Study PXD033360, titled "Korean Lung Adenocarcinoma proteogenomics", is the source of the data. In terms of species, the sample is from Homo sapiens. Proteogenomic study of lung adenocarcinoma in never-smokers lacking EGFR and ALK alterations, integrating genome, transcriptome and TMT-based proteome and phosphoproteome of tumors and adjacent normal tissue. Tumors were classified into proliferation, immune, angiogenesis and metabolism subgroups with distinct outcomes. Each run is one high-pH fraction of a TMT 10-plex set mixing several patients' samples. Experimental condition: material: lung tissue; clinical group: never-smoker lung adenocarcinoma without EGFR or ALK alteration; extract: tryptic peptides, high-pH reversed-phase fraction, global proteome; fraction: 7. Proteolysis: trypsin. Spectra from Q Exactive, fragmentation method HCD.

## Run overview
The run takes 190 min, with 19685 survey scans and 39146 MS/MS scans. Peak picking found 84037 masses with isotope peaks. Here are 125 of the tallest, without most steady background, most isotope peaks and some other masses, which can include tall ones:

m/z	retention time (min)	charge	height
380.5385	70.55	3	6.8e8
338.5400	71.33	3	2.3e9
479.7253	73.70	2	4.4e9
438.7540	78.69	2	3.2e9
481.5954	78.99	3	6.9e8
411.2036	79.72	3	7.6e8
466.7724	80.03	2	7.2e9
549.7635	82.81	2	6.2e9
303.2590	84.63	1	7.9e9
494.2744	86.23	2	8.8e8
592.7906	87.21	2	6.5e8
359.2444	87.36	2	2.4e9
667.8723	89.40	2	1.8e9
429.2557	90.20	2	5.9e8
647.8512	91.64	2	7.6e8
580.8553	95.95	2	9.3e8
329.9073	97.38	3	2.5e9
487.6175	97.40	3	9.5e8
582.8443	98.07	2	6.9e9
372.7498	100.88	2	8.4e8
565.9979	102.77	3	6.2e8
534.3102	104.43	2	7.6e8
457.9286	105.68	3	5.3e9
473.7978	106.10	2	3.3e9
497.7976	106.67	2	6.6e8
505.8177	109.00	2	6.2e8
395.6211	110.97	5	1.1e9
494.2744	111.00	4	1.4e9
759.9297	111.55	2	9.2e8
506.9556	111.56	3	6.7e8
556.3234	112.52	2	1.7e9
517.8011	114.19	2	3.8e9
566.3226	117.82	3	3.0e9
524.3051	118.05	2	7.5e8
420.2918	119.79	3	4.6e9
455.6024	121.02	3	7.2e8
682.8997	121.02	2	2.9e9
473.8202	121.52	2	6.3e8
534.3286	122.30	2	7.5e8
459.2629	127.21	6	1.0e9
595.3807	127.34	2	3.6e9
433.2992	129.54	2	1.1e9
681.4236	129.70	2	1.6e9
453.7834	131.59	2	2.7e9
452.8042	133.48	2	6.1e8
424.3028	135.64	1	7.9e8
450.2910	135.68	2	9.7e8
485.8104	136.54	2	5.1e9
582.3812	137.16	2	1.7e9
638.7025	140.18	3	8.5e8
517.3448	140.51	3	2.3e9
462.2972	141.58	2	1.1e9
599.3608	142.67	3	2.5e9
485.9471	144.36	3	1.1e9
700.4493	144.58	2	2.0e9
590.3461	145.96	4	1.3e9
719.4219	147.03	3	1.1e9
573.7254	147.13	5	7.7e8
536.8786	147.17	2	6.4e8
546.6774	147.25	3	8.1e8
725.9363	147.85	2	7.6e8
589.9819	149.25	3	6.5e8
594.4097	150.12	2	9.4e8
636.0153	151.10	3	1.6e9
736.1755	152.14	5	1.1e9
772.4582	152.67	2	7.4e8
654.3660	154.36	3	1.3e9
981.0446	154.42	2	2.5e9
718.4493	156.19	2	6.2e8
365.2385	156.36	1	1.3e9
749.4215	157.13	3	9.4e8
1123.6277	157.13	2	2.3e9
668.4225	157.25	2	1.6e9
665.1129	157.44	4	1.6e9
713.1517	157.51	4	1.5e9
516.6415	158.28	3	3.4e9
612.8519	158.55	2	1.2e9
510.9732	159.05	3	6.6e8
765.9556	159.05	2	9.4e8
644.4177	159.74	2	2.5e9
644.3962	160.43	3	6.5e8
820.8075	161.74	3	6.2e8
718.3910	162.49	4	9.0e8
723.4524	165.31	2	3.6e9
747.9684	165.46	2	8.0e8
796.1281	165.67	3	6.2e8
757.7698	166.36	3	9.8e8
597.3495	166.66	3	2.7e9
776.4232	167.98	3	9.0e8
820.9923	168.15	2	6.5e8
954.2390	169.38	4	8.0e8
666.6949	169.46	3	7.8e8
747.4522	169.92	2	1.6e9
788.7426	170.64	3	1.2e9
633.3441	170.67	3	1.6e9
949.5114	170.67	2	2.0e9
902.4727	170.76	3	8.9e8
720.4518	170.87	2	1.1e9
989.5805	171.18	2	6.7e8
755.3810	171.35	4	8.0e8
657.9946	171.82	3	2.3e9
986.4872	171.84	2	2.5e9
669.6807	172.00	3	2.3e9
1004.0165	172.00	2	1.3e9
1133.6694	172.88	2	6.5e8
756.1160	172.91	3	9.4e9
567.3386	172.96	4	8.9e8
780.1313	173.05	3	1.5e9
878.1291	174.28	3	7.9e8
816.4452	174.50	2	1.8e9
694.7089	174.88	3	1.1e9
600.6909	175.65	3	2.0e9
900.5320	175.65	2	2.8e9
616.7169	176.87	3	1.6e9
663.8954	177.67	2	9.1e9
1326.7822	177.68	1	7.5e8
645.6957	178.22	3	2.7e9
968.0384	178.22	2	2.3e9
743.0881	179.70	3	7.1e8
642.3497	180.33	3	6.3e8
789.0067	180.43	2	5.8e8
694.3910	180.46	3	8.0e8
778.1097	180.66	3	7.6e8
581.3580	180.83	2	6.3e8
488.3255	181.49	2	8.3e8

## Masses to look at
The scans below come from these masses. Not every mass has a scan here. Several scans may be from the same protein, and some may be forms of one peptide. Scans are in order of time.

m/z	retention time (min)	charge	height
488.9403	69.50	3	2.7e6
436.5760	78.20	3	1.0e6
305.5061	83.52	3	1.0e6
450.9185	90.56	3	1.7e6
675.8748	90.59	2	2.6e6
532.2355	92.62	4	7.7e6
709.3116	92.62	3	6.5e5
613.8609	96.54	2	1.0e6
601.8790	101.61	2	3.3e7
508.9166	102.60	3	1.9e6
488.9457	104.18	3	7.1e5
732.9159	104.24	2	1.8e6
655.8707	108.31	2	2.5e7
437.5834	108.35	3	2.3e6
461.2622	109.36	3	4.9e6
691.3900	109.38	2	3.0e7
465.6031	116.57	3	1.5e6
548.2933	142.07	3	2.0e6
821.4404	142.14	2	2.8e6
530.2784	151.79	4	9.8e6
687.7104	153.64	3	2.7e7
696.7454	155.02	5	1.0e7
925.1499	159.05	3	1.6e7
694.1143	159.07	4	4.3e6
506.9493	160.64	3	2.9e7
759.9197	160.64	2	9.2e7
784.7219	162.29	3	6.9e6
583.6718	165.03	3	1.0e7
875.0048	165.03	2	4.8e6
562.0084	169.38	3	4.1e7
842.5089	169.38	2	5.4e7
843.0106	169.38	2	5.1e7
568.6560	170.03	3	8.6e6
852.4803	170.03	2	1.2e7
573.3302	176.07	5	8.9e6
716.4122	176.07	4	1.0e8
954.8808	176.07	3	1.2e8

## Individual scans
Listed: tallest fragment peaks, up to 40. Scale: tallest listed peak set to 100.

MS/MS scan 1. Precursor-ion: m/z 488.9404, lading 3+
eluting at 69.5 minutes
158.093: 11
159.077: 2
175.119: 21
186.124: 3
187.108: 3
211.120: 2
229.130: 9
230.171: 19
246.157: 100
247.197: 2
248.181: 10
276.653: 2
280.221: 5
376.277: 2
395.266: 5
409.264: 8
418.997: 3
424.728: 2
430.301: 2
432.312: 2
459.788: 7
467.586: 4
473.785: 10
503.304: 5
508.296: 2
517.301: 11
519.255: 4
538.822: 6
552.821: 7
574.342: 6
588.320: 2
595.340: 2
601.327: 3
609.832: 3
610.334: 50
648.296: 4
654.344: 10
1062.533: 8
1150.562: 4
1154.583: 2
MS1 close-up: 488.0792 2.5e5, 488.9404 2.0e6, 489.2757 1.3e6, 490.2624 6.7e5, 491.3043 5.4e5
Explained peaks:
175.119	y1 +R
246.157	y2 +A
519.255	y5 +SAD
648.296	y6 +E
409.264	b3²⁺ +(tmt)-K(tmt)TE
473.785	b4²⁺ +E
517.301	b5²⁺ +S
552.821	b6²⁺ +A
610.334	b7²⁺ +D
158.093	y1-NH3
229.130	y2-NH3
508.296	b5-H2O²⁺
601.327	b7-H2O²⁺
159.077	int SA
230.171	whole tag
Proposed peptides:
- (tmt)-K(tmt)TEESADAR [0.99]
Source protein: Laminin subunit beta-1 (LAMB1, P07942)

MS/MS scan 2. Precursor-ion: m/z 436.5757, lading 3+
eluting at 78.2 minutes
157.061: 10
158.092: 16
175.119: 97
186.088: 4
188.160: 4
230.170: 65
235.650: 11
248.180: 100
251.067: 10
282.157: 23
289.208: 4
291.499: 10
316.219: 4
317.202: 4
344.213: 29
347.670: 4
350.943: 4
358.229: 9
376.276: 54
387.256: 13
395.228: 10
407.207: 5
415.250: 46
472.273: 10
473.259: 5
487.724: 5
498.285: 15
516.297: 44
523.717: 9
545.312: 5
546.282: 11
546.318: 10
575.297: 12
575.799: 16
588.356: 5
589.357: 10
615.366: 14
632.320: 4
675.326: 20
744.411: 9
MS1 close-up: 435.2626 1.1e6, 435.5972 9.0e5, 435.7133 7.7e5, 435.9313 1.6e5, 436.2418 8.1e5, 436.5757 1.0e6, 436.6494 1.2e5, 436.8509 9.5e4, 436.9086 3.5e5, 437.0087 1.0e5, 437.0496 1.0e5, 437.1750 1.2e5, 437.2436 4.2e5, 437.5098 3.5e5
Explained peaks:
175.119	y1 +R
282.157	y4²⁺ +MTR
344.213	b1 +(tmt)-N
415.250	b2 +A
516.297	b3 +T
615.366	b4 +V
744.411	b5 +E
158.092	y1-NH3
546.282	y4-NH3
675.326	y5-NH3
498.285	b3-H2O
316.219	a1
387.256	a2
230.170	whole tag
Proposed peptides:
- (tmt)-NATVEMTRR via the M+1 peak [0.99]
Source protein: Mothers against decapentaplegic homolog 2 (SMAD2, Q15796)

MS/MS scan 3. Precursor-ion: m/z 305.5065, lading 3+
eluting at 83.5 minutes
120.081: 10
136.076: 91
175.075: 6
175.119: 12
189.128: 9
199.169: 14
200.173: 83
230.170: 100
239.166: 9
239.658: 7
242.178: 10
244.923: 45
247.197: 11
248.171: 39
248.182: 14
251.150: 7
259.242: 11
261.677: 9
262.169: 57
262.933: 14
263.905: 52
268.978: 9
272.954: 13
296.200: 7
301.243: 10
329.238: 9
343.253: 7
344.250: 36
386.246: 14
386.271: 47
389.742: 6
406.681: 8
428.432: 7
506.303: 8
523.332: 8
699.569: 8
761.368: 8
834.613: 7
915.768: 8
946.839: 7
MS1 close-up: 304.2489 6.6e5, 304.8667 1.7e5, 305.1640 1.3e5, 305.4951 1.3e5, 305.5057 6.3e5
Explained peaks: none made
Proposed peptides: none found

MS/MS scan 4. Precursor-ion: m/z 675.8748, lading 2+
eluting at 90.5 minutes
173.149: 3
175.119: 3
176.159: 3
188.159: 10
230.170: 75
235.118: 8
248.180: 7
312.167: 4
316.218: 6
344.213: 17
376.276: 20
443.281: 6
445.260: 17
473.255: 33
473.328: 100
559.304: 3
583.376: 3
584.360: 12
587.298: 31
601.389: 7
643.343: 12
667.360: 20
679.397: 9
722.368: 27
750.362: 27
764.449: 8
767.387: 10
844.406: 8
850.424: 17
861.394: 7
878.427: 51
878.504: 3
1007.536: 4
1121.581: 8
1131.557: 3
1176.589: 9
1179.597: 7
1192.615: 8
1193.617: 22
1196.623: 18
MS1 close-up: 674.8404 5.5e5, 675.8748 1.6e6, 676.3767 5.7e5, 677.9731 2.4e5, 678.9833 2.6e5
Explained peaks:
376.276	y1 +K(tmt)
473.328	y2 +P
601.389	y3 +Q
764.449	y4 +Y
1007.536	y6 +EN
344.213	b1 +(tmt)-N
473.255	b2 +E
587.298	b3 +N
750.362	b4 +Y
878.427	b5 +Q
583.376	y3-H2O
584.360	y3-NH3
861.394	b5-NH3
316.218	a1
445.260	a2
559.304	a3
722.368	a4
850.424	a5
667.360	prec-NH3²⁺
230.170	whole tag
Proposed peptides:
- (tmt)-NENYQPK(tmt) [0.99]
Source protein: Tripartite motif-containing protein 5 (TRIM5, Q9C035)

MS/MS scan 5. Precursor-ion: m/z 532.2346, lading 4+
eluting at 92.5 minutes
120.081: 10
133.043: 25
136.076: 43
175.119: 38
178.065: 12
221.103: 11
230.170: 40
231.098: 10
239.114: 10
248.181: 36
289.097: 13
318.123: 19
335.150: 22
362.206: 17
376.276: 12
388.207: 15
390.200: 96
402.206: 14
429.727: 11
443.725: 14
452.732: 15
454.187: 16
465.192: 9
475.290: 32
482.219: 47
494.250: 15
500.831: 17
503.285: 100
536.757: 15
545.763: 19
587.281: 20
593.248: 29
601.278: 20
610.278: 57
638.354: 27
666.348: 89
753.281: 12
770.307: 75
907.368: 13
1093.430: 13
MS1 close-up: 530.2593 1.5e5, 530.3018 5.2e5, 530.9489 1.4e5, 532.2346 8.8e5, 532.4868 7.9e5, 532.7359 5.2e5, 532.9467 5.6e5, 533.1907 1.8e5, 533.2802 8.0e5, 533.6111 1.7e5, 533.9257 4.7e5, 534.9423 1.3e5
Explained peaks:
175.119	y1 +R
335.150	y2 +C(cam)
482.219	y3 +F
610.278	y4 +Q
770.307	y5 +C(cam)
907.368	y6 +H
454.187	y6²⁺
1093.430	y8 +GE
390.200	b1 +(tmt)-C(cam)
503.285	b2 +L
666.348	b3 +Y
402.206	b4²⁺ +H
452.732	b5²⁺ +T
545.763	b7²⁺ +EG
318.123	y2-NH3
465.192	y3-NH3
593.248	y4-NH3
753.281	y5-NH3
443.725	b5-H2O²⁺
536.757	b7-H2O²⁺
601.278	b8-H2O²⁺
362.206	a1
475.290	a2
638.354	a3
221.103	int HT-H2O
231.098	int TE
239.114	int HT
289.097	int C(cam)Q
120.081	immonium F
133.043	immonium C(cam)
136.076	immonium Y
230.170	whole tag
Proposed peptides:
- (tmt)-C(cam)LYHTEGEHC(cam)QFC(cam)R [0.99]
Source protein: Laminin subunit beta-1 (LAMB1, P07942)

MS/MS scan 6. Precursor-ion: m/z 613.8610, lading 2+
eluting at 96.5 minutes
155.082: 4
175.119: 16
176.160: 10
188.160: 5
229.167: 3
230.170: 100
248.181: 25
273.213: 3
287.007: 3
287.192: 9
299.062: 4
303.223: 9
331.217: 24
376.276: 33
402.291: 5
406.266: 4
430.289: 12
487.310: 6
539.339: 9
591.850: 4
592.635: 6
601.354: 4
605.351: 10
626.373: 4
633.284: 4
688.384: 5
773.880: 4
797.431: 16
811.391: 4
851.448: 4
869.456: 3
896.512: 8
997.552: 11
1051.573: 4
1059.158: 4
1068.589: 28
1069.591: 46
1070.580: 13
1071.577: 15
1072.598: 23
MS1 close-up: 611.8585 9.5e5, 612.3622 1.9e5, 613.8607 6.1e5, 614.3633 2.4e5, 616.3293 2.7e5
Explained peaks:
376.276	y1 +K(tmt)
539.339	y2 +Y
626.373	y3 +S
797.431	y5 +GN
896.512	y6 +V
331.217	b1 +(tmt)-T
430.289	b2 +V
487.310	b3 +G
601.354	b4 +N
688.384	b5 +S
851.448	b6 +Y
303.223	a1
402.291	a2
605.351	prec-NH3²⁺
230.170	whole tag
Proposed peptides:
- (tmt)-TVGNSYK(tmt) [0.99]
Source protein: Lysosome-associated membrane glycoprotein 1 (LAMP1, P11279)

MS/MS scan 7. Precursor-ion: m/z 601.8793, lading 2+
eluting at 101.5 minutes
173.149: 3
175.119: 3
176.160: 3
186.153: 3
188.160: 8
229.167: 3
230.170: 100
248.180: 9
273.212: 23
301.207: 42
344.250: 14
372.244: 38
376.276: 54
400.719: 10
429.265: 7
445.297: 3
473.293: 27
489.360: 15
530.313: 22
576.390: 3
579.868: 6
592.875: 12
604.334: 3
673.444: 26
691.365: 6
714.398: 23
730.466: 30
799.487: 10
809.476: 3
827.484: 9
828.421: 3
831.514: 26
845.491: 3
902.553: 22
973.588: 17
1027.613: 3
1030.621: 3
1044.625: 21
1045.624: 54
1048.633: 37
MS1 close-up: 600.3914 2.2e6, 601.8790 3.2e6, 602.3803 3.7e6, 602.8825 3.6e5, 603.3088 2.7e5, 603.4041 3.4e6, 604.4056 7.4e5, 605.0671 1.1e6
Explained peaks:
376.276	y1 +K(tmt)
489.360	y2 +L
831.514	y5 +NLD
902.553	y6 +A
301.207	b1 +(tmt)-A
372.244	b2 +A
714.398	b5 +NLD
827.484	b6 +L
809.476	b6-H2O
273.212	a1
344.250	a2
799.487	a6
592.875	prec-H2O²⁺
230.170	whole tag
Proposed peptides:
- (tmt)-AANLDLK(tmt) [0.80]
Source protein: Transmembrane channel-like protein 1 (TMC1, Q8TDI8), if the peptide is right

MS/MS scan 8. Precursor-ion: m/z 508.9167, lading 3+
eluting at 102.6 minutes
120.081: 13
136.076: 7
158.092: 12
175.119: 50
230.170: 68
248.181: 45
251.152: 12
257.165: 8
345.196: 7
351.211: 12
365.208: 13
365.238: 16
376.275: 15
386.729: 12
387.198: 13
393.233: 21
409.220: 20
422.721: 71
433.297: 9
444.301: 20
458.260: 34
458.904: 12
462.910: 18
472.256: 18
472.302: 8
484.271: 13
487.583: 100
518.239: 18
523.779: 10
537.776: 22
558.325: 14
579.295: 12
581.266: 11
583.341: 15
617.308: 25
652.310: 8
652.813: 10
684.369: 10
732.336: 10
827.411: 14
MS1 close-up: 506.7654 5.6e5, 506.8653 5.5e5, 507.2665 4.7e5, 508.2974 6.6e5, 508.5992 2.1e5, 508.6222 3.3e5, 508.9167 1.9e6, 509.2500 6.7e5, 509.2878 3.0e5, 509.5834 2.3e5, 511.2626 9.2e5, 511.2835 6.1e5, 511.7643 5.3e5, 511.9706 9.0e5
Explained peaks:
175.119	y1 +R
345.196	b1 +(tmt)-D
251.152	b2²⁺ +R
365.208	b4²⁺ +VE
422.721	b5²⁺ +D
472.256	b6²⁺ +V
537.776	b7²⁺ +M
158.092	y1-NH3
387.198	y3-CH4SO
518.239	y4-CH4SO
617.308	y5-CH4SO
732.336	y6-CH4SO
484.271	b2-NH3
583.341	b3-NH3
827.411	b5-NH3
487.583	prec-CH4SO³⁺
230.170	whole tag
Proposed peptides:
- (tmt)-DRVEDVMM(ox)ER [0.80]
- (tmt)-DRVEDVM(ox)MER [0.20]
Source protein: Laminin subunit beta-1 (LAMB1, P07942)

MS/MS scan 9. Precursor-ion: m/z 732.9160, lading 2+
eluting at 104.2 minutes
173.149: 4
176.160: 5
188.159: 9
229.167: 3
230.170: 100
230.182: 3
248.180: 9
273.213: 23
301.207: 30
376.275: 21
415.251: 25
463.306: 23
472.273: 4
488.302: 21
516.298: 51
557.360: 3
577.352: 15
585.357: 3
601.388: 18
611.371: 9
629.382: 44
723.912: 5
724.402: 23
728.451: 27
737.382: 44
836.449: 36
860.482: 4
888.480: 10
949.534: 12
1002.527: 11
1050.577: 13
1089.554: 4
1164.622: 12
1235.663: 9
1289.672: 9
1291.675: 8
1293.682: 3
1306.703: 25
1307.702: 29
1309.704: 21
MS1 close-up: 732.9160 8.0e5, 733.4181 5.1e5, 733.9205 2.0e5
Explained peaks:
376.275	y1 +K(tmt)
463.306	y2 +S
577.352	y3 +N
737.382	y4 +C(cam)
836.449	y5 +V
949.534	y6 +I
1050.577	y7 +T
1164.622	y8 +N
301.207	b1 +(tmt)-A
415.251	b2 +N
516.298	b3 +T
629.382	b4 +I
728.451	b5 +V
888.480	b6 +C(cam)
1002.527	b7 +N
1089.554	b8 +S
611.371	b4-H2O
273.213	a1
488.302	a3
601.388	a4
860.482	a6
723.912	prec-H2O²⁺
724.402	prec-NH3²⁺
230.170	whole tag
Proposed peptides:
- (tmt)-ANTIVC(cam)NSK(tmt) [0.99]
Source protein: Galectin-1 (LGALS1, P09382)

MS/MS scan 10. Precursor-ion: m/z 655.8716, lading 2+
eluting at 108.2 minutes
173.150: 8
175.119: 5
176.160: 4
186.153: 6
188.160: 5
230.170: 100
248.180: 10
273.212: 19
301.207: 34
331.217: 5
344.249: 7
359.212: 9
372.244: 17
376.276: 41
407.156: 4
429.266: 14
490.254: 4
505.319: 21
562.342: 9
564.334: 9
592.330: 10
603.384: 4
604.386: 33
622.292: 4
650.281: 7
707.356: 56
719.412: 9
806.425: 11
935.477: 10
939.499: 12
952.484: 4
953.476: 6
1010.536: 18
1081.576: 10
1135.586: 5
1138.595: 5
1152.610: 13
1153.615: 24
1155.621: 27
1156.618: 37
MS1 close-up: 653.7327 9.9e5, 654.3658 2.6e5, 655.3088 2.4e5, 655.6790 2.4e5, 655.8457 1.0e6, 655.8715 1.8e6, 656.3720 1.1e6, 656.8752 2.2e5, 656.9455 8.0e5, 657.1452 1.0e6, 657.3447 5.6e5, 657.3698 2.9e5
Explained peaks:
376.276	y1 +K(tmt)
505.319	y2 +E
604.386	y3 +V
719.412	y4 +D
939.499	y6 +GY
1010.536	y7 +A
301.207	b1 +(tmt)-A
372.244	b2 +A
429.266	b3 +G
592.330	b4 +Y
707.356	b5 +D
806.425	b6 +V
273.212	a1
344.249	a2
564.334	a4
407.156	int AGYD
230.170	whole tag
Proposed peptides:
- (tmt)-AAGYDVEK(tmt) [0.99]
Source protein: Histone H1.4 (H1-4, P10412) (or a close relative)

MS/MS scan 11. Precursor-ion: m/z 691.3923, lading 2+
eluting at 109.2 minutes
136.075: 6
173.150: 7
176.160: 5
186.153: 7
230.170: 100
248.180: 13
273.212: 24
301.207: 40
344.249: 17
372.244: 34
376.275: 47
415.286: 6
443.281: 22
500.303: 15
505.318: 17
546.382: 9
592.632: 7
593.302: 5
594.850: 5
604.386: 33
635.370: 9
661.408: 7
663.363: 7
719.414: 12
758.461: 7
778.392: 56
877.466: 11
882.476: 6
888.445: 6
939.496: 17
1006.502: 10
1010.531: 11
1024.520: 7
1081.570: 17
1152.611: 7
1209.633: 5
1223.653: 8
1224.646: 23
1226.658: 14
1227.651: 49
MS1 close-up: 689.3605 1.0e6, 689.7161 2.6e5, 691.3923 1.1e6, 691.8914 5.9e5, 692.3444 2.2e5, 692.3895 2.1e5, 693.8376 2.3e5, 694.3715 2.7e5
Relative to scan 10, this peptide measures about 71.04 Da heavier. Shared peaks include scan 10's b1, b2, y1, y2, y3, y4, y6 and y7. Moved by the same mass: scan 10's b3 to 500.303 (b4 here), b4 to 663.363 (b5 here), b5 to 778.392 (b6 here), b6 to 877.466 (b7 here).
Explained peaks:
376.275	y1 +K(tmt)
505.318	y2 +E
604.386	y3 +V
719.414	y4 +D
882.476	y5 +Y
939.496	y6 +G
1010.531	y7 +A
1081.570	y8 +A
301.207	b1 +(tmt)-A
372.244	b2 +A
443.281	b3 +A
500.303	b4 +G
663.363	b5 +Y
778.392	b6 +D
877.466	b7 +V
1006.502	b8 +E
273.212	a1
344.249	a2
415.286	a3
635.370	a5
136.075	immonium Y
230.170	whole tag
Proposed peptides:
- (tmt)-AAAGYDVEK(tmt) [0.99]
Source protein: Histone H1.4 (H1-4, P10412) (or a close relative)

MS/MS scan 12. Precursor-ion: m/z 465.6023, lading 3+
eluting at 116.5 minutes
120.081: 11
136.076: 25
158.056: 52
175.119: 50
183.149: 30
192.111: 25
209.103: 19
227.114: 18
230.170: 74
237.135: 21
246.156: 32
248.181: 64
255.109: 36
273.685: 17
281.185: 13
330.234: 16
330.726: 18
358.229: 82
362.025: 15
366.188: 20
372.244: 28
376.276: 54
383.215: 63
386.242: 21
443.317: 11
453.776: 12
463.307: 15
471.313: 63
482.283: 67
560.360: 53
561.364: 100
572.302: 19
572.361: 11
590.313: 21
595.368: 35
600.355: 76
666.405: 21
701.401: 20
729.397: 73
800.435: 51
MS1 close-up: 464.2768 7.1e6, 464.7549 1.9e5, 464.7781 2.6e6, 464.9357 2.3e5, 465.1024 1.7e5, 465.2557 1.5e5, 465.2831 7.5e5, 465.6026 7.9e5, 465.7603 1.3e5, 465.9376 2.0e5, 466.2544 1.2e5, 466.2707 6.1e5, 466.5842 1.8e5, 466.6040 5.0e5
Explained peaks:
175.119	y1 +R
246.156	y2 +A
383.215	y3 +H
192.111	y3²⁺
482.283	y4 +V
595.368	y5 +L
666.405	y6 +A
358.229	b1 +(tmt)-Q
471.313	b2 +L
600.355	b3 +E
729.397	b4 +E
800.435	b5 +A
366.188	y3-NH3
330.234	a1
443.317	a2
572.361	a3
701.401	a4
209.103	int HA
237.135	int VH
230.170	whole tag
Proposed peptides:
- (tmt)-QLEEALVHAR [0.99]
Source protein: Cingulin-like protein 1 (CGNL1, Q0VF96)

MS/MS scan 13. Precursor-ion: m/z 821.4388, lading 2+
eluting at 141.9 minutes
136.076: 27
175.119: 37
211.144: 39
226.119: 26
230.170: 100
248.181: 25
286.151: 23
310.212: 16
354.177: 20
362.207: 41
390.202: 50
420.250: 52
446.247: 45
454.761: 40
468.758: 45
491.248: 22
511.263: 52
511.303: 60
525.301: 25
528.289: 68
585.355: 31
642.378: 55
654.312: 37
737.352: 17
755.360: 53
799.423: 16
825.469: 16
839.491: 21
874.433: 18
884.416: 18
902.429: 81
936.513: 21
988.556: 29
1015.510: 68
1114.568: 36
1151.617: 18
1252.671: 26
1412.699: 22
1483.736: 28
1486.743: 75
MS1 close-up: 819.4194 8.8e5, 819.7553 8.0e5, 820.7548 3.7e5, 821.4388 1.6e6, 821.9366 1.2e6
Explained peaks:
175.119	y1 +R
528.289	y4 +PQQ
988.556	y8
1151.617	y9 +Y
1252.671	y10 +T
390.202	b1 +(tmt)-C(cam)
491.248	b2 +T
654.312	b3 +Y
755.360	b4 +T
902.429	b5 +F
1015.510	b6 +I
286.151	y2-NH3
511.263	y4-NH3
737.352	b4-H2O
884.416	b5-H2O
362.207	a1
874.433	a5
226.119	int PQ
310.212	int IVP
354.177	int PQQ
136.076	immonium Y
230.170	whole tag
Proposed peptides:
- (tmt)-C(cam)TYTFIVPQQR [0.90]
Source protein: Angiopoietin-related protein 2 (ANGPTL2, Q9UKU9)

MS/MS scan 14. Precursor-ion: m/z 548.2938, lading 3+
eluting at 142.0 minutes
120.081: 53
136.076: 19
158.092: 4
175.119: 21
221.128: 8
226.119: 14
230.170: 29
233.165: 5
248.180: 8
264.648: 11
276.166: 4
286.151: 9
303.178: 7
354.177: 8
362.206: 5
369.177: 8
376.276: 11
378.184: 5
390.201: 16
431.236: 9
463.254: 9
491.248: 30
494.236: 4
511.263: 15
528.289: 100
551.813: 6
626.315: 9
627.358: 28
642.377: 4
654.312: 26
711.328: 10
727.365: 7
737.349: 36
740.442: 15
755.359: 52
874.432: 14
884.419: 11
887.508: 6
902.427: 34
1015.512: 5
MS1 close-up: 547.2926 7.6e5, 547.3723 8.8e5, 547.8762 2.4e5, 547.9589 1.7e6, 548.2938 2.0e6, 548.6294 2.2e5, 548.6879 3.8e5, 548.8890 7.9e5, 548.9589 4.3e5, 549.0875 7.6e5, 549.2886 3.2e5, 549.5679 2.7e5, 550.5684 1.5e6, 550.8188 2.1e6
Explained peaks:
175.119	y1 +R
303.178	y2 +Q
431.236	y3 +Q
528.289	y4 +P
264.648	y4²⁺
627.358	y5 +V
740.442	y6 +I
887.508	y7 +F
390.201	b1 +(tmt)-C(cam)
491.248	b2 +T
654.312	b3 +Y
755.359	b4 +T
902.427	b5 +F
1015.512	b6 +I
158.092	y1-NH3
286.151	y2-NH3
511.263	y4-NH3
737.349	b4-H2O
884.419	b5-H2O
362.206	a1
463.254	a2
626.315	a3
727.365	a4
874.432	a5
226.119	int PQ
354.177	int PQQ
120.081	immonium F
136.076	immonium Y
230.170	whole tag
Proposed peptides:
- (tmt)-C(cam)TYTFIVPQQR via the M+1 peak [0.99]
Source protein: Angiopoietin-related protein 2 (ANGPTL2, Q9UKU9)

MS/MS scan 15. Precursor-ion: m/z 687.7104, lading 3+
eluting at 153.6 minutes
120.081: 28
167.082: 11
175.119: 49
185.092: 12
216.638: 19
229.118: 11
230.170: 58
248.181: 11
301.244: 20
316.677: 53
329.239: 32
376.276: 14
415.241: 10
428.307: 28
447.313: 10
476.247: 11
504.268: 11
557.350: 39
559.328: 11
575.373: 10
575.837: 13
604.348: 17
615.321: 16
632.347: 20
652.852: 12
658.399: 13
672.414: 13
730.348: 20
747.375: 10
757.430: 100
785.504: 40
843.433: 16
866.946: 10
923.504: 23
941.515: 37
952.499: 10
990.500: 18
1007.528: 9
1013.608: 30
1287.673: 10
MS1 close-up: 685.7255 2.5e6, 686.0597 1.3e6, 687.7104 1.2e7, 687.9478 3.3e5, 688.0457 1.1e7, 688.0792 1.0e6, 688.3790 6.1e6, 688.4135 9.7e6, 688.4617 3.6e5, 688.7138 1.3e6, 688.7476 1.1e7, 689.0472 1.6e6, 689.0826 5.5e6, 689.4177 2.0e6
Explained peaks:
175.119	y1 +R
216.638	y3²⁺ +TR
632.347	y5 +AE
316.677	y5²⁺
747.375	y6 +D
1007.528	y8 +FL
504.268	y8²⁺
652.852	y11²⁺ +PSI
866.946	y15²⁺
329.239	b1 +(tmt)-V
428.307	b2 +V
557.350	b3 +E
757.430	b5 +EA
941.515	b7 +PS
415.241	y3-NH3
615.321	y5-NH3
730.348	y6-NH3
843.433	y7-NH3
990.500	y8-NH3
1287.673	y11-NH3
923.504	b7-H2O
301.244	a1
167.082	int PS-H2O
185.092	int PS
229.118	int VE
120.081	immonium F
230.170	whole tag
Proposed peptides:
- (tmt)-VVEEAPSIFLDAETRR [0.99]
Source protein: Propionyl-CoA carboxylase alpha chain, mitochondrial (PCCA, P05165)
Probable co-eluting peptide: (tmt)-ISEILLDHGAPIQAK(tmt), charge 3, m/z 688.41; its peaks: y1 376.276, y2 447.313, b3 559.328, y3 575.373, b4 672.414, y5 785.504, b7 1013.608

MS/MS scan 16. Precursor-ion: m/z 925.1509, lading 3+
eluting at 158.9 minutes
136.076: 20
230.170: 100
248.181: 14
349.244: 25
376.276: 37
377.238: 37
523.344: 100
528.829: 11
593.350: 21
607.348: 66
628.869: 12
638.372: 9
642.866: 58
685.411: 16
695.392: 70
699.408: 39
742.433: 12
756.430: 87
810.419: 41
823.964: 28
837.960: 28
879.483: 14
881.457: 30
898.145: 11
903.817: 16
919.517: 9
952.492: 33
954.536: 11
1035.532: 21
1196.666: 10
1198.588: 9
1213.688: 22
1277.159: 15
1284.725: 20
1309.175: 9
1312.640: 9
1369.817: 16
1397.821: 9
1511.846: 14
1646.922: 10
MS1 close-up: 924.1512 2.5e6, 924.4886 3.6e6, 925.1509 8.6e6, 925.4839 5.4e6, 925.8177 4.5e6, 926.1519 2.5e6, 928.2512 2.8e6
Explained peaks:
376.276	y1 +K(tmt)
523.344	y2 +F
638.372	y3 +D
695.392	y4 +G
810.419	y5 +D
881.457	y6 +A
952.492	y7 +A
377.238	b1 +(tmt)-F
1213.688	b8
607.348	b8²⁺
1284.725	b9 +A
642.866	b9²⁺
1397.821	b10 +I
699.408	b10²⁺
1511.846	b11 +N
756.430	b11²⁺
837.960	b12²⁺ +Y
1035.532	y8-CH4SO
1198.588	y9-CH4SO
1312.640	y10-CH4SO
954.536	b6-NH3
1196.666	b8-NH3
349.244	a1
1369.817	a10
903.817	prec-CH4SO³⁺
136.076	immonium Y
230.170	whole tag
Proposed peptides:
- (tmt)-FPNRLNLEAINYM(ox)AADGDFK(tmt) [0.99]
Source protein: Galectin-1 (LGALS1, P09382)

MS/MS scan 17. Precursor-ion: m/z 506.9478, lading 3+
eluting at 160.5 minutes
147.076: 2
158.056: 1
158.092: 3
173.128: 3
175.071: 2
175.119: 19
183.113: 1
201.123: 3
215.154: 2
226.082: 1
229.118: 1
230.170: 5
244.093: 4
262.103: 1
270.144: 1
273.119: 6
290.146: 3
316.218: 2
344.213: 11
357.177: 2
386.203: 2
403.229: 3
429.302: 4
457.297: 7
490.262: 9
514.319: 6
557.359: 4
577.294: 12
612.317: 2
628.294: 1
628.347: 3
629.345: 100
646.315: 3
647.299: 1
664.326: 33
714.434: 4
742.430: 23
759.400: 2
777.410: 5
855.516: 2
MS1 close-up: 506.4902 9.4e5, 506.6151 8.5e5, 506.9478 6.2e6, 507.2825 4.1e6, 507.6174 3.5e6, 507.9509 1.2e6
Explained peaks:
175.119	y1 +R
290.146	y2 +D
403.229	y3 +I
490.262	y4 +S
577.294	y5 +S
664.326	y6 +S
777.410	y7 +L
344.213	b1 +(tmt)-N
457.297	b2 +I
514.319	b3 +G
629.345	b4 +D
742.430	b5 +L
855.516	b6 +L
158.092	y1-NH3
273.119	y2-NH3
386.203	y3-NH3
646.315	y6-H2O
647.299	y6-NH3
759.400	y7-H2O
612.317	b4-NH3
316.218	a1
429.302	a2
714.434	a5
147.076	int SS-CO
173.128	int LS-CO
175.071	int SS
183.113	int LS-H2O
201.123	int LS
229.118	int DL
244.093	int SSS-H2O
262.103	int SSS
230.170	whole tag
Proposed peptides:
- (tmt)-NIGDLLSSSIDR [0.99]
Source protein: Inhibitor of nuclear factor kappa-B kinase-interacting protein (IKBIP, Q70UQ0)

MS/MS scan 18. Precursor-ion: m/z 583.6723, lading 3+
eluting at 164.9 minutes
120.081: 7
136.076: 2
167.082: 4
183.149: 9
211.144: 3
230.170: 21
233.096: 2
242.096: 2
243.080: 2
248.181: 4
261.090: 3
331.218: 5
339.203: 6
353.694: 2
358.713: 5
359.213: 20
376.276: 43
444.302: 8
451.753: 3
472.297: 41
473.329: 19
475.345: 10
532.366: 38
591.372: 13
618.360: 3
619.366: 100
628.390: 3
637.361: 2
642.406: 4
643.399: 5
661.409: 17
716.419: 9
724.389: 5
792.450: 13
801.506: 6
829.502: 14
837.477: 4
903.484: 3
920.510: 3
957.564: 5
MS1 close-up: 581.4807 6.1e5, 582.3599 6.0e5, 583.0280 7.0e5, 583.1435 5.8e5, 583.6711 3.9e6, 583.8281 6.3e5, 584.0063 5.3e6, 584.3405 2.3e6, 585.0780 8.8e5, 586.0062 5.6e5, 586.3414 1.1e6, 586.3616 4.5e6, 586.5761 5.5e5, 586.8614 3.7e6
Explained peaks:
376.276	y1 +K(tmt)
475.345	y2 +V
532.366	y3 +G
661.409	y4 +E
792.450	y5 +M
920.510	y6 +Q
359.213	b1 +(tmt)-E
472.297	b2 +L
619.366	b3 +F
716.419	b4 +P
829.502	b5 +I
957.564	b6 +Q
643.399	y4-H2O
903.484	y6-NH3
451.753	y6-H2O²⁺
331.218	a1
444.302	a2
591.372	a3
801.506	a5
183.149	int PI-CO
211.144	int PI
233.096	int ME-CO
243.080	int ME-H2O
261.090	int ME
339.203	int PIQ
120.081	immonium F
230.170	whole tag
Proposed peptides:
- (tmt)-ELFPIQMEGVK(tmt) [0.99]
Source protein: Mitochondrial import receptor subunit TOM40 homolog (TOMM40, O96008)

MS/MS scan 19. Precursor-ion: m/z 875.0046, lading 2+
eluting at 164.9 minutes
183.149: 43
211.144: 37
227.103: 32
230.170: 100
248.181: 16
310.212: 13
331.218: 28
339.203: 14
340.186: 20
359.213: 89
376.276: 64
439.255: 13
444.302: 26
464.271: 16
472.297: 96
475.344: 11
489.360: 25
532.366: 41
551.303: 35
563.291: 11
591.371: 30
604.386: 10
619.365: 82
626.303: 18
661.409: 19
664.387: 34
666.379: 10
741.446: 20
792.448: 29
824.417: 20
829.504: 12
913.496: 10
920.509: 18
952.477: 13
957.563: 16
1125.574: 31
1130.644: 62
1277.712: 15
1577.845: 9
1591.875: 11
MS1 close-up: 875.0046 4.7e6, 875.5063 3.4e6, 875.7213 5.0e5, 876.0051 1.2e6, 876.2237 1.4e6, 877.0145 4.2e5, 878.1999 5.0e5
Same neutral mass as scan 18, at another charge and at about the same time. Shared peaks include that scan's b5, b6, y1, y2, y3, y4, y5 and y6.
Explained peaks:
376.276	y1 +K(tmt)
475.344	y2 +V
532.366	y3 +G
661.409	y4 +E
792.448	y5 +M
920.509	y6 +Q
1130.644	y8 +PI
1277.712	y9 +F
359.213	b1 +(tmt)-E
472.297	b2 +L
619.365	b3 +F
829.504	b5 +PI
957.563	b6 +Q
331.218	a1
444.302	a2
591.371	a3
183.149	int PI-CO
211.144	int PI
339.203	int PIQ
230.170	whole tag
Proposed peptides:
- (tmt)-ELFPIQMEGVK(tmt) [0.99]
Source protein: Mitochondrial import receptor subunit TOM40 homolog (TOMM40, O96008)

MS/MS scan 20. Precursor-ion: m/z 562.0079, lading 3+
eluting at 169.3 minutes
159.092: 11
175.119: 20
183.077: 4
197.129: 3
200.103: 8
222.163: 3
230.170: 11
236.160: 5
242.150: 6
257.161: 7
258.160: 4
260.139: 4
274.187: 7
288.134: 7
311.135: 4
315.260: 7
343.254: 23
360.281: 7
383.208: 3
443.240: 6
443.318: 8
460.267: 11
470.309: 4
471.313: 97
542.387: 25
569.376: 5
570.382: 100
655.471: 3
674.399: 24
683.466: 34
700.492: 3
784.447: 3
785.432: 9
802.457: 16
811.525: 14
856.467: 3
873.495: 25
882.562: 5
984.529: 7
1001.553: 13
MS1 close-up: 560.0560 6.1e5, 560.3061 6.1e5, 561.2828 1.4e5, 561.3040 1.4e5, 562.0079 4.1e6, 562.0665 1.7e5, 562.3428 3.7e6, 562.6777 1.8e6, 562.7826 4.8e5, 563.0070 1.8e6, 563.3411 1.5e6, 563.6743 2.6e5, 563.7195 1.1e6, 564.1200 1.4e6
Explained peaks:
175.119	y1 +R
274.187	y2 +V
460.267	y3 +W
674.399	y5 +LT
802.457	y6 +Q
873.495	y7 +A
1001.553	y8 +Q
343.254	b1 +(tmt)-L
471.313	b2 +Q
570.382	b3 +V
683.466	b4 +L
811.525	b5 +Q
882.562	b6 +A
257.161	y2-NH3
443.240	y3-NH3
784.447	y6-H2O
785.432	y6-NH3
856.467	y7-NH3
984.529	y8-NH3
315.260	a1
443.318	a2
542.387	a3
655.471	a4
200.103	int QA
242.150	int LQ
260.139	int TW-CO
288.134	int TW
159.092	immonium W
230.170	whole tag
Proposed peptides:
- (tmt)-LQVLQAQLTWVR [0.99]
Source protein: Macrophage receptor MARCO (MARCO, Q9UEW3)

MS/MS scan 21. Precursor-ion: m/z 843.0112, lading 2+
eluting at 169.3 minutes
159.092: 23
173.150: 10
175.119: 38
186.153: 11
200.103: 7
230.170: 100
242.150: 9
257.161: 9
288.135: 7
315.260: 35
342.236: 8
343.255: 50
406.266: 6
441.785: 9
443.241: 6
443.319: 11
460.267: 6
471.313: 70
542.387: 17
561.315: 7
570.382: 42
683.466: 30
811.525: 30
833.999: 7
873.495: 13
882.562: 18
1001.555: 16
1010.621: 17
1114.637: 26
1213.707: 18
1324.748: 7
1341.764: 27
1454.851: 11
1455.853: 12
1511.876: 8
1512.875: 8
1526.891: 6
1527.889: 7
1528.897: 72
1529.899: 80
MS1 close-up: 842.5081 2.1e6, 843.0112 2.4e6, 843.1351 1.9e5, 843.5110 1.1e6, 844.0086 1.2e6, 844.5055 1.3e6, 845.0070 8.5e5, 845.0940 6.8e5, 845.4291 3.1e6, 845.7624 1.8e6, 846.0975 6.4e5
Explained peaks:
175.119	y1 +R
460.267	y3 +WV
561.315	y4 +T
873.495	y7 +AQL
1001.555	y8 +Q
1114.637	y9 +L
1213.707	y10 +V
1341.764	y11 +Q
343.255	b1 +(tmt)-L
471.313	b2 +Q
570.382	b3 +V
683.466	b4 +L
811.525	b5 +Q
882.562	b6 +A
1010.621	b7 +Q
257.161	y2-NH3
443.241	y3-NH3
1324.748	y11-NH3
315.260	a1
443.319	a2
542.387	a3
833.999	prec-NH3²⁺
200.103	int QA
242.150	int LQ
288.135	int TW
159.092	immonium W
230.170	whole tag
Proposed peptides:
- (tmt)-LQVLQAQLTWVR via the M+1 peak [0.99]
Source protein: Macrophage receptor MARCO (MARCO, Q9UEW3)

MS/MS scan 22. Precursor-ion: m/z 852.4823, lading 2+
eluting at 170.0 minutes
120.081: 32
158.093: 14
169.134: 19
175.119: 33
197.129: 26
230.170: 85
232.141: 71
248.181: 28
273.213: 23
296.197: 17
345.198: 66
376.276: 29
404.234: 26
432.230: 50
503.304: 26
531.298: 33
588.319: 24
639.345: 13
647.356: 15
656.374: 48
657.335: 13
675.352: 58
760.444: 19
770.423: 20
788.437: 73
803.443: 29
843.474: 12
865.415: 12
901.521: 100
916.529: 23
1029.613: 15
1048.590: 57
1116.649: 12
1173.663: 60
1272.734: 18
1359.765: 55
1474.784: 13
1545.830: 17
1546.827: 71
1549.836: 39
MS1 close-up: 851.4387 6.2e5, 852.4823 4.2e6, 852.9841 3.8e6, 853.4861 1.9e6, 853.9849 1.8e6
Explained peaks:
175.119	y1 +R
232.141	y2 +G
656.374	y6
803.443	y7 +F
916.529	y8 +L
1029.613	y9 +L
1116.649	y10 +S
1173.663	y11 +G
1272.734	y12 +V
1359.765	y13 +S
345.198	b1 +(tmt)-D
432.230	b2 +S
531.298	b3 +V
588.319	b4 +G
675.352	b5 +S
788.437	b6 +L
901.521	b7 +L
1048.590	b8 +F
158.093	y1-NH3
639.345	y6-NH3
770.423	b6-H2O
404.234	a2
503.304	a3
647.356	a5
760.444	a6
843.474	prec-H2O²⁺
169.134	int PV-CO
197.129	int PV
296.197	int PVV
120.081	immonium F
230.170	whole tag
Proposed peptides:
- (tmt)-DSVGSLLFPVVEGR [0.99]
Source protein: GPI ethanolamine phosphate transferase 2, catalytic subunit (PIGG, Q5H8A4)

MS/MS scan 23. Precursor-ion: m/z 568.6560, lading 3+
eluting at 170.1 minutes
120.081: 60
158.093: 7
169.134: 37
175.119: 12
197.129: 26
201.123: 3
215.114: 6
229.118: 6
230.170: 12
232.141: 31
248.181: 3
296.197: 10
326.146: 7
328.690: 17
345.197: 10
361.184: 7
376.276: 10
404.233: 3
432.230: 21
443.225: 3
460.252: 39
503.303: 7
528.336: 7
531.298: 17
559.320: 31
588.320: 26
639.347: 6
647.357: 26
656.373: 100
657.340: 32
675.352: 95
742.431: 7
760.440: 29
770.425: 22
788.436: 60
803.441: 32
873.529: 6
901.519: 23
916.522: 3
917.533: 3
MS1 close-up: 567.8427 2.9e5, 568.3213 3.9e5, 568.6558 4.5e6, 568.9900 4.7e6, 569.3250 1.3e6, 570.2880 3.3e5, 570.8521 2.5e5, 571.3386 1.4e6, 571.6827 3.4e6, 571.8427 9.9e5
The same neutral mass as scan 22, in a different charge state and at about the same time. The peaks in common include scan 22's b5, b6, b7, y1, y2, y6, y7 and y8.
Explained peaks:
175.119	y1 +R
232.141	y2 +G
361.184	y3 +E
460.252	y4 +V
559.320	y5 +V
656.373	y6 +P
328.690	y6²⁺
803.441	y7 +F
916.522	y8 +L
345.197	b1 +(tmt)-D
432.230	b2 +S
531.298	b3 +V
588.320	b4 +G
675.352	b5 +S
788.436	b6 +L
901.519	b7 +L
158.093	y1-NH3
215.114	y2-NH3
443.225	y4-NH3
639.347	y6-NH3
657.340	b5-H2O
770.425	b6-H2O
404.233	a2
503.303	a3
647.357	a5
760.440	a6
873.529	a7
169.134	int PV-CO
197.129	int PV
201.123	int SL
229.118	int VE
296.197	int PVV
120.081	immonium F
230.170	whole tag
917.533	y8 isotope
Proposed peptides:
- (tmt)-DSVGSLLFPVVEGR [0.99]
Source protein: GPI ethanolamine phosphate transferase 2, catalytic subunit (PIGG, Q5H8A4)

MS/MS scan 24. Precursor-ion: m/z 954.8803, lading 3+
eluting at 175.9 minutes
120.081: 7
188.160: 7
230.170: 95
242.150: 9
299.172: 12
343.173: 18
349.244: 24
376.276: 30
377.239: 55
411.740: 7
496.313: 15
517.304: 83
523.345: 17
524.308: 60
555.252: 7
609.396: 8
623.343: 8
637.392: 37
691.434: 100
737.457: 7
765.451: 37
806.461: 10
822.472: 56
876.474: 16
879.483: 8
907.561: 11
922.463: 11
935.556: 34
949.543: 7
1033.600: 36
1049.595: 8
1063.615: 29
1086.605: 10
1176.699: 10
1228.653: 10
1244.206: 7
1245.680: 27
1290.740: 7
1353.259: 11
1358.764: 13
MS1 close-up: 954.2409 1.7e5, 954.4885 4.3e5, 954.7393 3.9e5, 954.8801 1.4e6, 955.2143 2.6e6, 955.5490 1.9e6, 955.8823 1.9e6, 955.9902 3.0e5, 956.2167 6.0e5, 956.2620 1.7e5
Explained peaks:
376.276	y1 +K(tmt)
523.345	y2 +F
691.434	y4 +PA
806.461	y5 +D
1033.600	y7 +AR
517.304	y7²⁺
1245.680	y9 +PD
623.343	y9²⁺
1358.764	y10 +L
1049.595	y17²⁺
377.239	b1 +(tmt)-F
524.308	b2 +F
637.392	b3 +L
765.451	b4 +Q
822.472	b5 +G
935.556	b6 +I
1063.615	b7 +Q
1176.699	b8 +L
1290.740	b9 +N
1086.605	b17²⁺
1228.653	y9-NH3
349.244	a1
496.313	a2
609.396	a3
737.457	a4
907.561	a6
242.150	int LQ
299.172	int LQG
343.173	int DAR
555.252	int PDARD
120.081	immonium F
230.170	whole tag
Proposed peptides:
- (tmt)-FFLQGIQLNTILPDARDPAFK(tmt) [0.99]
Source protein: Lysosome-associated membrane glycoprotein 1 (LAMP1, P11279)

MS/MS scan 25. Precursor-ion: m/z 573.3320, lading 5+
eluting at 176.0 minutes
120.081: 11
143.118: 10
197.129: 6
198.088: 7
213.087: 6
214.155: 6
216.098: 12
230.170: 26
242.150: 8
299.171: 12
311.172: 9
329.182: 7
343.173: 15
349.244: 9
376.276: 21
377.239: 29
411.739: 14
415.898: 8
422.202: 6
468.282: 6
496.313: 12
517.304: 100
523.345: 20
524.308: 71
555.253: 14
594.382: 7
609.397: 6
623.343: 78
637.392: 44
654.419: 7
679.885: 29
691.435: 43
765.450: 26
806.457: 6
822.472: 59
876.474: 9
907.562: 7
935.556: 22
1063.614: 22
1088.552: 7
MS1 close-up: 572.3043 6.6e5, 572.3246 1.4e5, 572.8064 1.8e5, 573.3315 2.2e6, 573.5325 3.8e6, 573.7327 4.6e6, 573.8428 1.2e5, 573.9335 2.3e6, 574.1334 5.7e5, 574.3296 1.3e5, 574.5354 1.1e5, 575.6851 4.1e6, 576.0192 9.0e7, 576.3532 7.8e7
Same neutral mass as scan 24, in a different charge state and at about the same time. The peaks in common include scan 24's b6, b7, y1, y2, y4, y5, y7²⁺ and y9²⁺.
Explained peaks:
376.276	y1 +K(tmt)
523.345	y2 +F
594.382	y3 +A
691.435	y4 +P
806.457	y5 +D
517.304	y7²⁺ +AR
623.343	y9²⁺ +PD
415.898	y9³⁺
679.885	y10²⁺ +L
377.239	b1 +(tmt)-F
524.308	b2 +F
637.392	b3 +L
765.450	b4 +Q
822.472	b5 +G
935.556	b6 +I
1063.614	b7 +Q
349.244	a1
496.313	a2
609.397	a3
907.562	a6
198.088	int NT-H2O
213.087	int PD
214.155	int LQ-CO
216.098	int NT
242.150	int LQ
299.171	int LQG
311.172	int LNT-H2O
329.182	int LNT
343.173	int DAR
555.253	int PDARD
120.081	immonium F
230.170	whole tag
Proposed peptides:
- (tmt)-FFLQGIQLNTILPDARDPAFK(tmt) [0.99]
Source protein: Lysosome-associated membrane glycoprotein 1 (LAMP1, P11279)

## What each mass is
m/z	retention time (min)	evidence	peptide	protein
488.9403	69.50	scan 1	(tmt)-K(tmt)TEESADAR	LAMB1
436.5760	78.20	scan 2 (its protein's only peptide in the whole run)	(tmt)-NATVEMTRR via the M+1 peak	SMAD2 (rests on one peptide)
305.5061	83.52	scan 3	no label	-
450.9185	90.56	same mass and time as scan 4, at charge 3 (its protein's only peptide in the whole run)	(tmt)-NENYQPK(tmt)	TRIM5 (rests on one peptide)
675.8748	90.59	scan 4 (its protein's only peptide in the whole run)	(tmt)-NENYQPK(tmt)	TRIM5 (rests on one peptide)
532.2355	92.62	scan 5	(tmt)-C(cam)LYHTEGEHC(cam)QFC(cam)R	LAMB1
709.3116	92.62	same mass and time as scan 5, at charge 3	(tmt)-C(cam)LYHTEGEHC(cam)QFC(cam)R	LAMB1
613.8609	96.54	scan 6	(tmt)-TVGNSYK(tmt)	LAMP1
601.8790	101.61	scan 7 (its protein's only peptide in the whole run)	(tmt)-AANLDLK(tmt) (uncertain)	TMC1, if the peptide is right (rests on one peptide)
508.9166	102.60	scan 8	(tmt)-DRVEDVMM(ox)ER (site uncertain)	LAMB1
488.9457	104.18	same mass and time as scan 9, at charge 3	(tmt)-ANTIVC(cam)NSK(tmt)	LGALS1
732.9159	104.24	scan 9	(tmt)-ANTIVC(cam)NSK(tmt)	LGALS1
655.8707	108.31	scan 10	(tmt)-AAGYDVEK(tmt)	H1-4 (or a close relative)
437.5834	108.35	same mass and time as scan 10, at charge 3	(tmt)-AAGYDVEK(tmt)	H1-4 (or a close relative)
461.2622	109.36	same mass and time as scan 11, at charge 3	(tmt)-AAAGYDVEK(tmt)	H1-4 (or a close relative)
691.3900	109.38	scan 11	(tmt)-AAAGYDVEK(tmt)	H1-4 (or a close relative)
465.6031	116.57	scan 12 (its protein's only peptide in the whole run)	(tmt)-QLEEALVHAR	CGNL1 (rests on one peptide)
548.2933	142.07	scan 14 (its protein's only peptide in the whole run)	(tmt)-C(cam)TYTFIVPQQR via the M+1 peak	ANGPTL2 (rests on one peptide)
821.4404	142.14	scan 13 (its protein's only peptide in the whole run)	(tmt)-C(cam)TYTFIVPQQR	ANGPTL2 (rests on one peptide)
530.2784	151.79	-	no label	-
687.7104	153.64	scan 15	(tmt)-VVEEAPSIFLDAETRR	PCCA
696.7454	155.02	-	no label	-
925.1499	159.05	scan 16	(tmt)-FPNRLNLEAINYM(ox)AADGDFK(tmt)	LGALS1
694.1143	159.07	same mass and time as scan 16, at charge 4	(tmt)-FPNRLNLEAINYM(ox)AADGDFK(tmt)	LGALS1
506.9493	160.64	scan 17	(tmt)-NIGDLLSSSIDR	IKBIP
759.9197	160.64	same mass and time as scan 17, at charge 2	(tmt)-NIGDLLSSSIDR	IKBIP
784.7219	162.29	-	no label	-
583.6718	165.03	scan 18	(tmt)-ELFPIQMEGVK(tmt)	TOMM40
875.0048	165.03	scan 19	(tmt)-ELFPIQMEGVK(tmt)	TOMM40
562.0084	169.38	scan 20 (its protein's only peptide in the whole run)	(tmt)-LQVLQAQLTWVR	MARCO (rests on one peptide)
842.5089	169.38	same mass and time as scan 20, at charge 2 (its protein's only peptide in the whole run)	(tmt)-LQVLQAQLTWVR	MARCO (rests on one peptide)
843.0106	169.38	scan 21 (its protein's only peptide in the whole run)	(tmt)-LQVLQAQLTWVR via the M+1 peak	MARCO (rests on one peptide)
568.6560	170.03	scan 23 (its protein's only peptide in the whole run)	(tmt)-DSVGSLLFPVVEGR	PIGG (rests on one peptide)
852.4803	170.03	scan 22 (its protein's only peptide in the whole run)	(tmt)-DSVGSLLFPVVEGR	PIGG (rests on one peptide)
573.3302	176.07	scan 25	(tmt)-FFLQGIQLNTILPDARDPAFK(tmt)	LAMP1
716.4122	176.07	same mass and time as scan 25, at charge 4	(tmt)-FFLQGIQLNTILPDARDPAFK(tmt)	LAMP1
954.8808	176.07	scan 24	(tmt)-FFLQGIQLNTILPDARDPAFK(tmt)	LAMP1

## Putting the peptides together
- Scans 1, 5 and 8: 3 peptides of Laminin subunit beta-1 (LAMB1, P07942). These scans cover residues 1000-1013, 1354-1363 and 1708-1716 of its 1786 residues.
- Scans 6, 24 and 25: 2 peptides of Lysosome-associated membrane glycoprotein 1 (LAMP1, P11279). These scans cover residues 299-319 and 331-337 of its 417 residues.
- Scans 9 and 16: 2 peptides of Galectin-1 (LGALS1, P09382). These scans cover residues 56-64 and 109-128 of its 135 residues.
- Scans 10 and 11: 2 peptides of Histone H1.4 (H1-4, P10412). These scans cover residues 67-75 of its 219 residues. Each could also come from a close relative.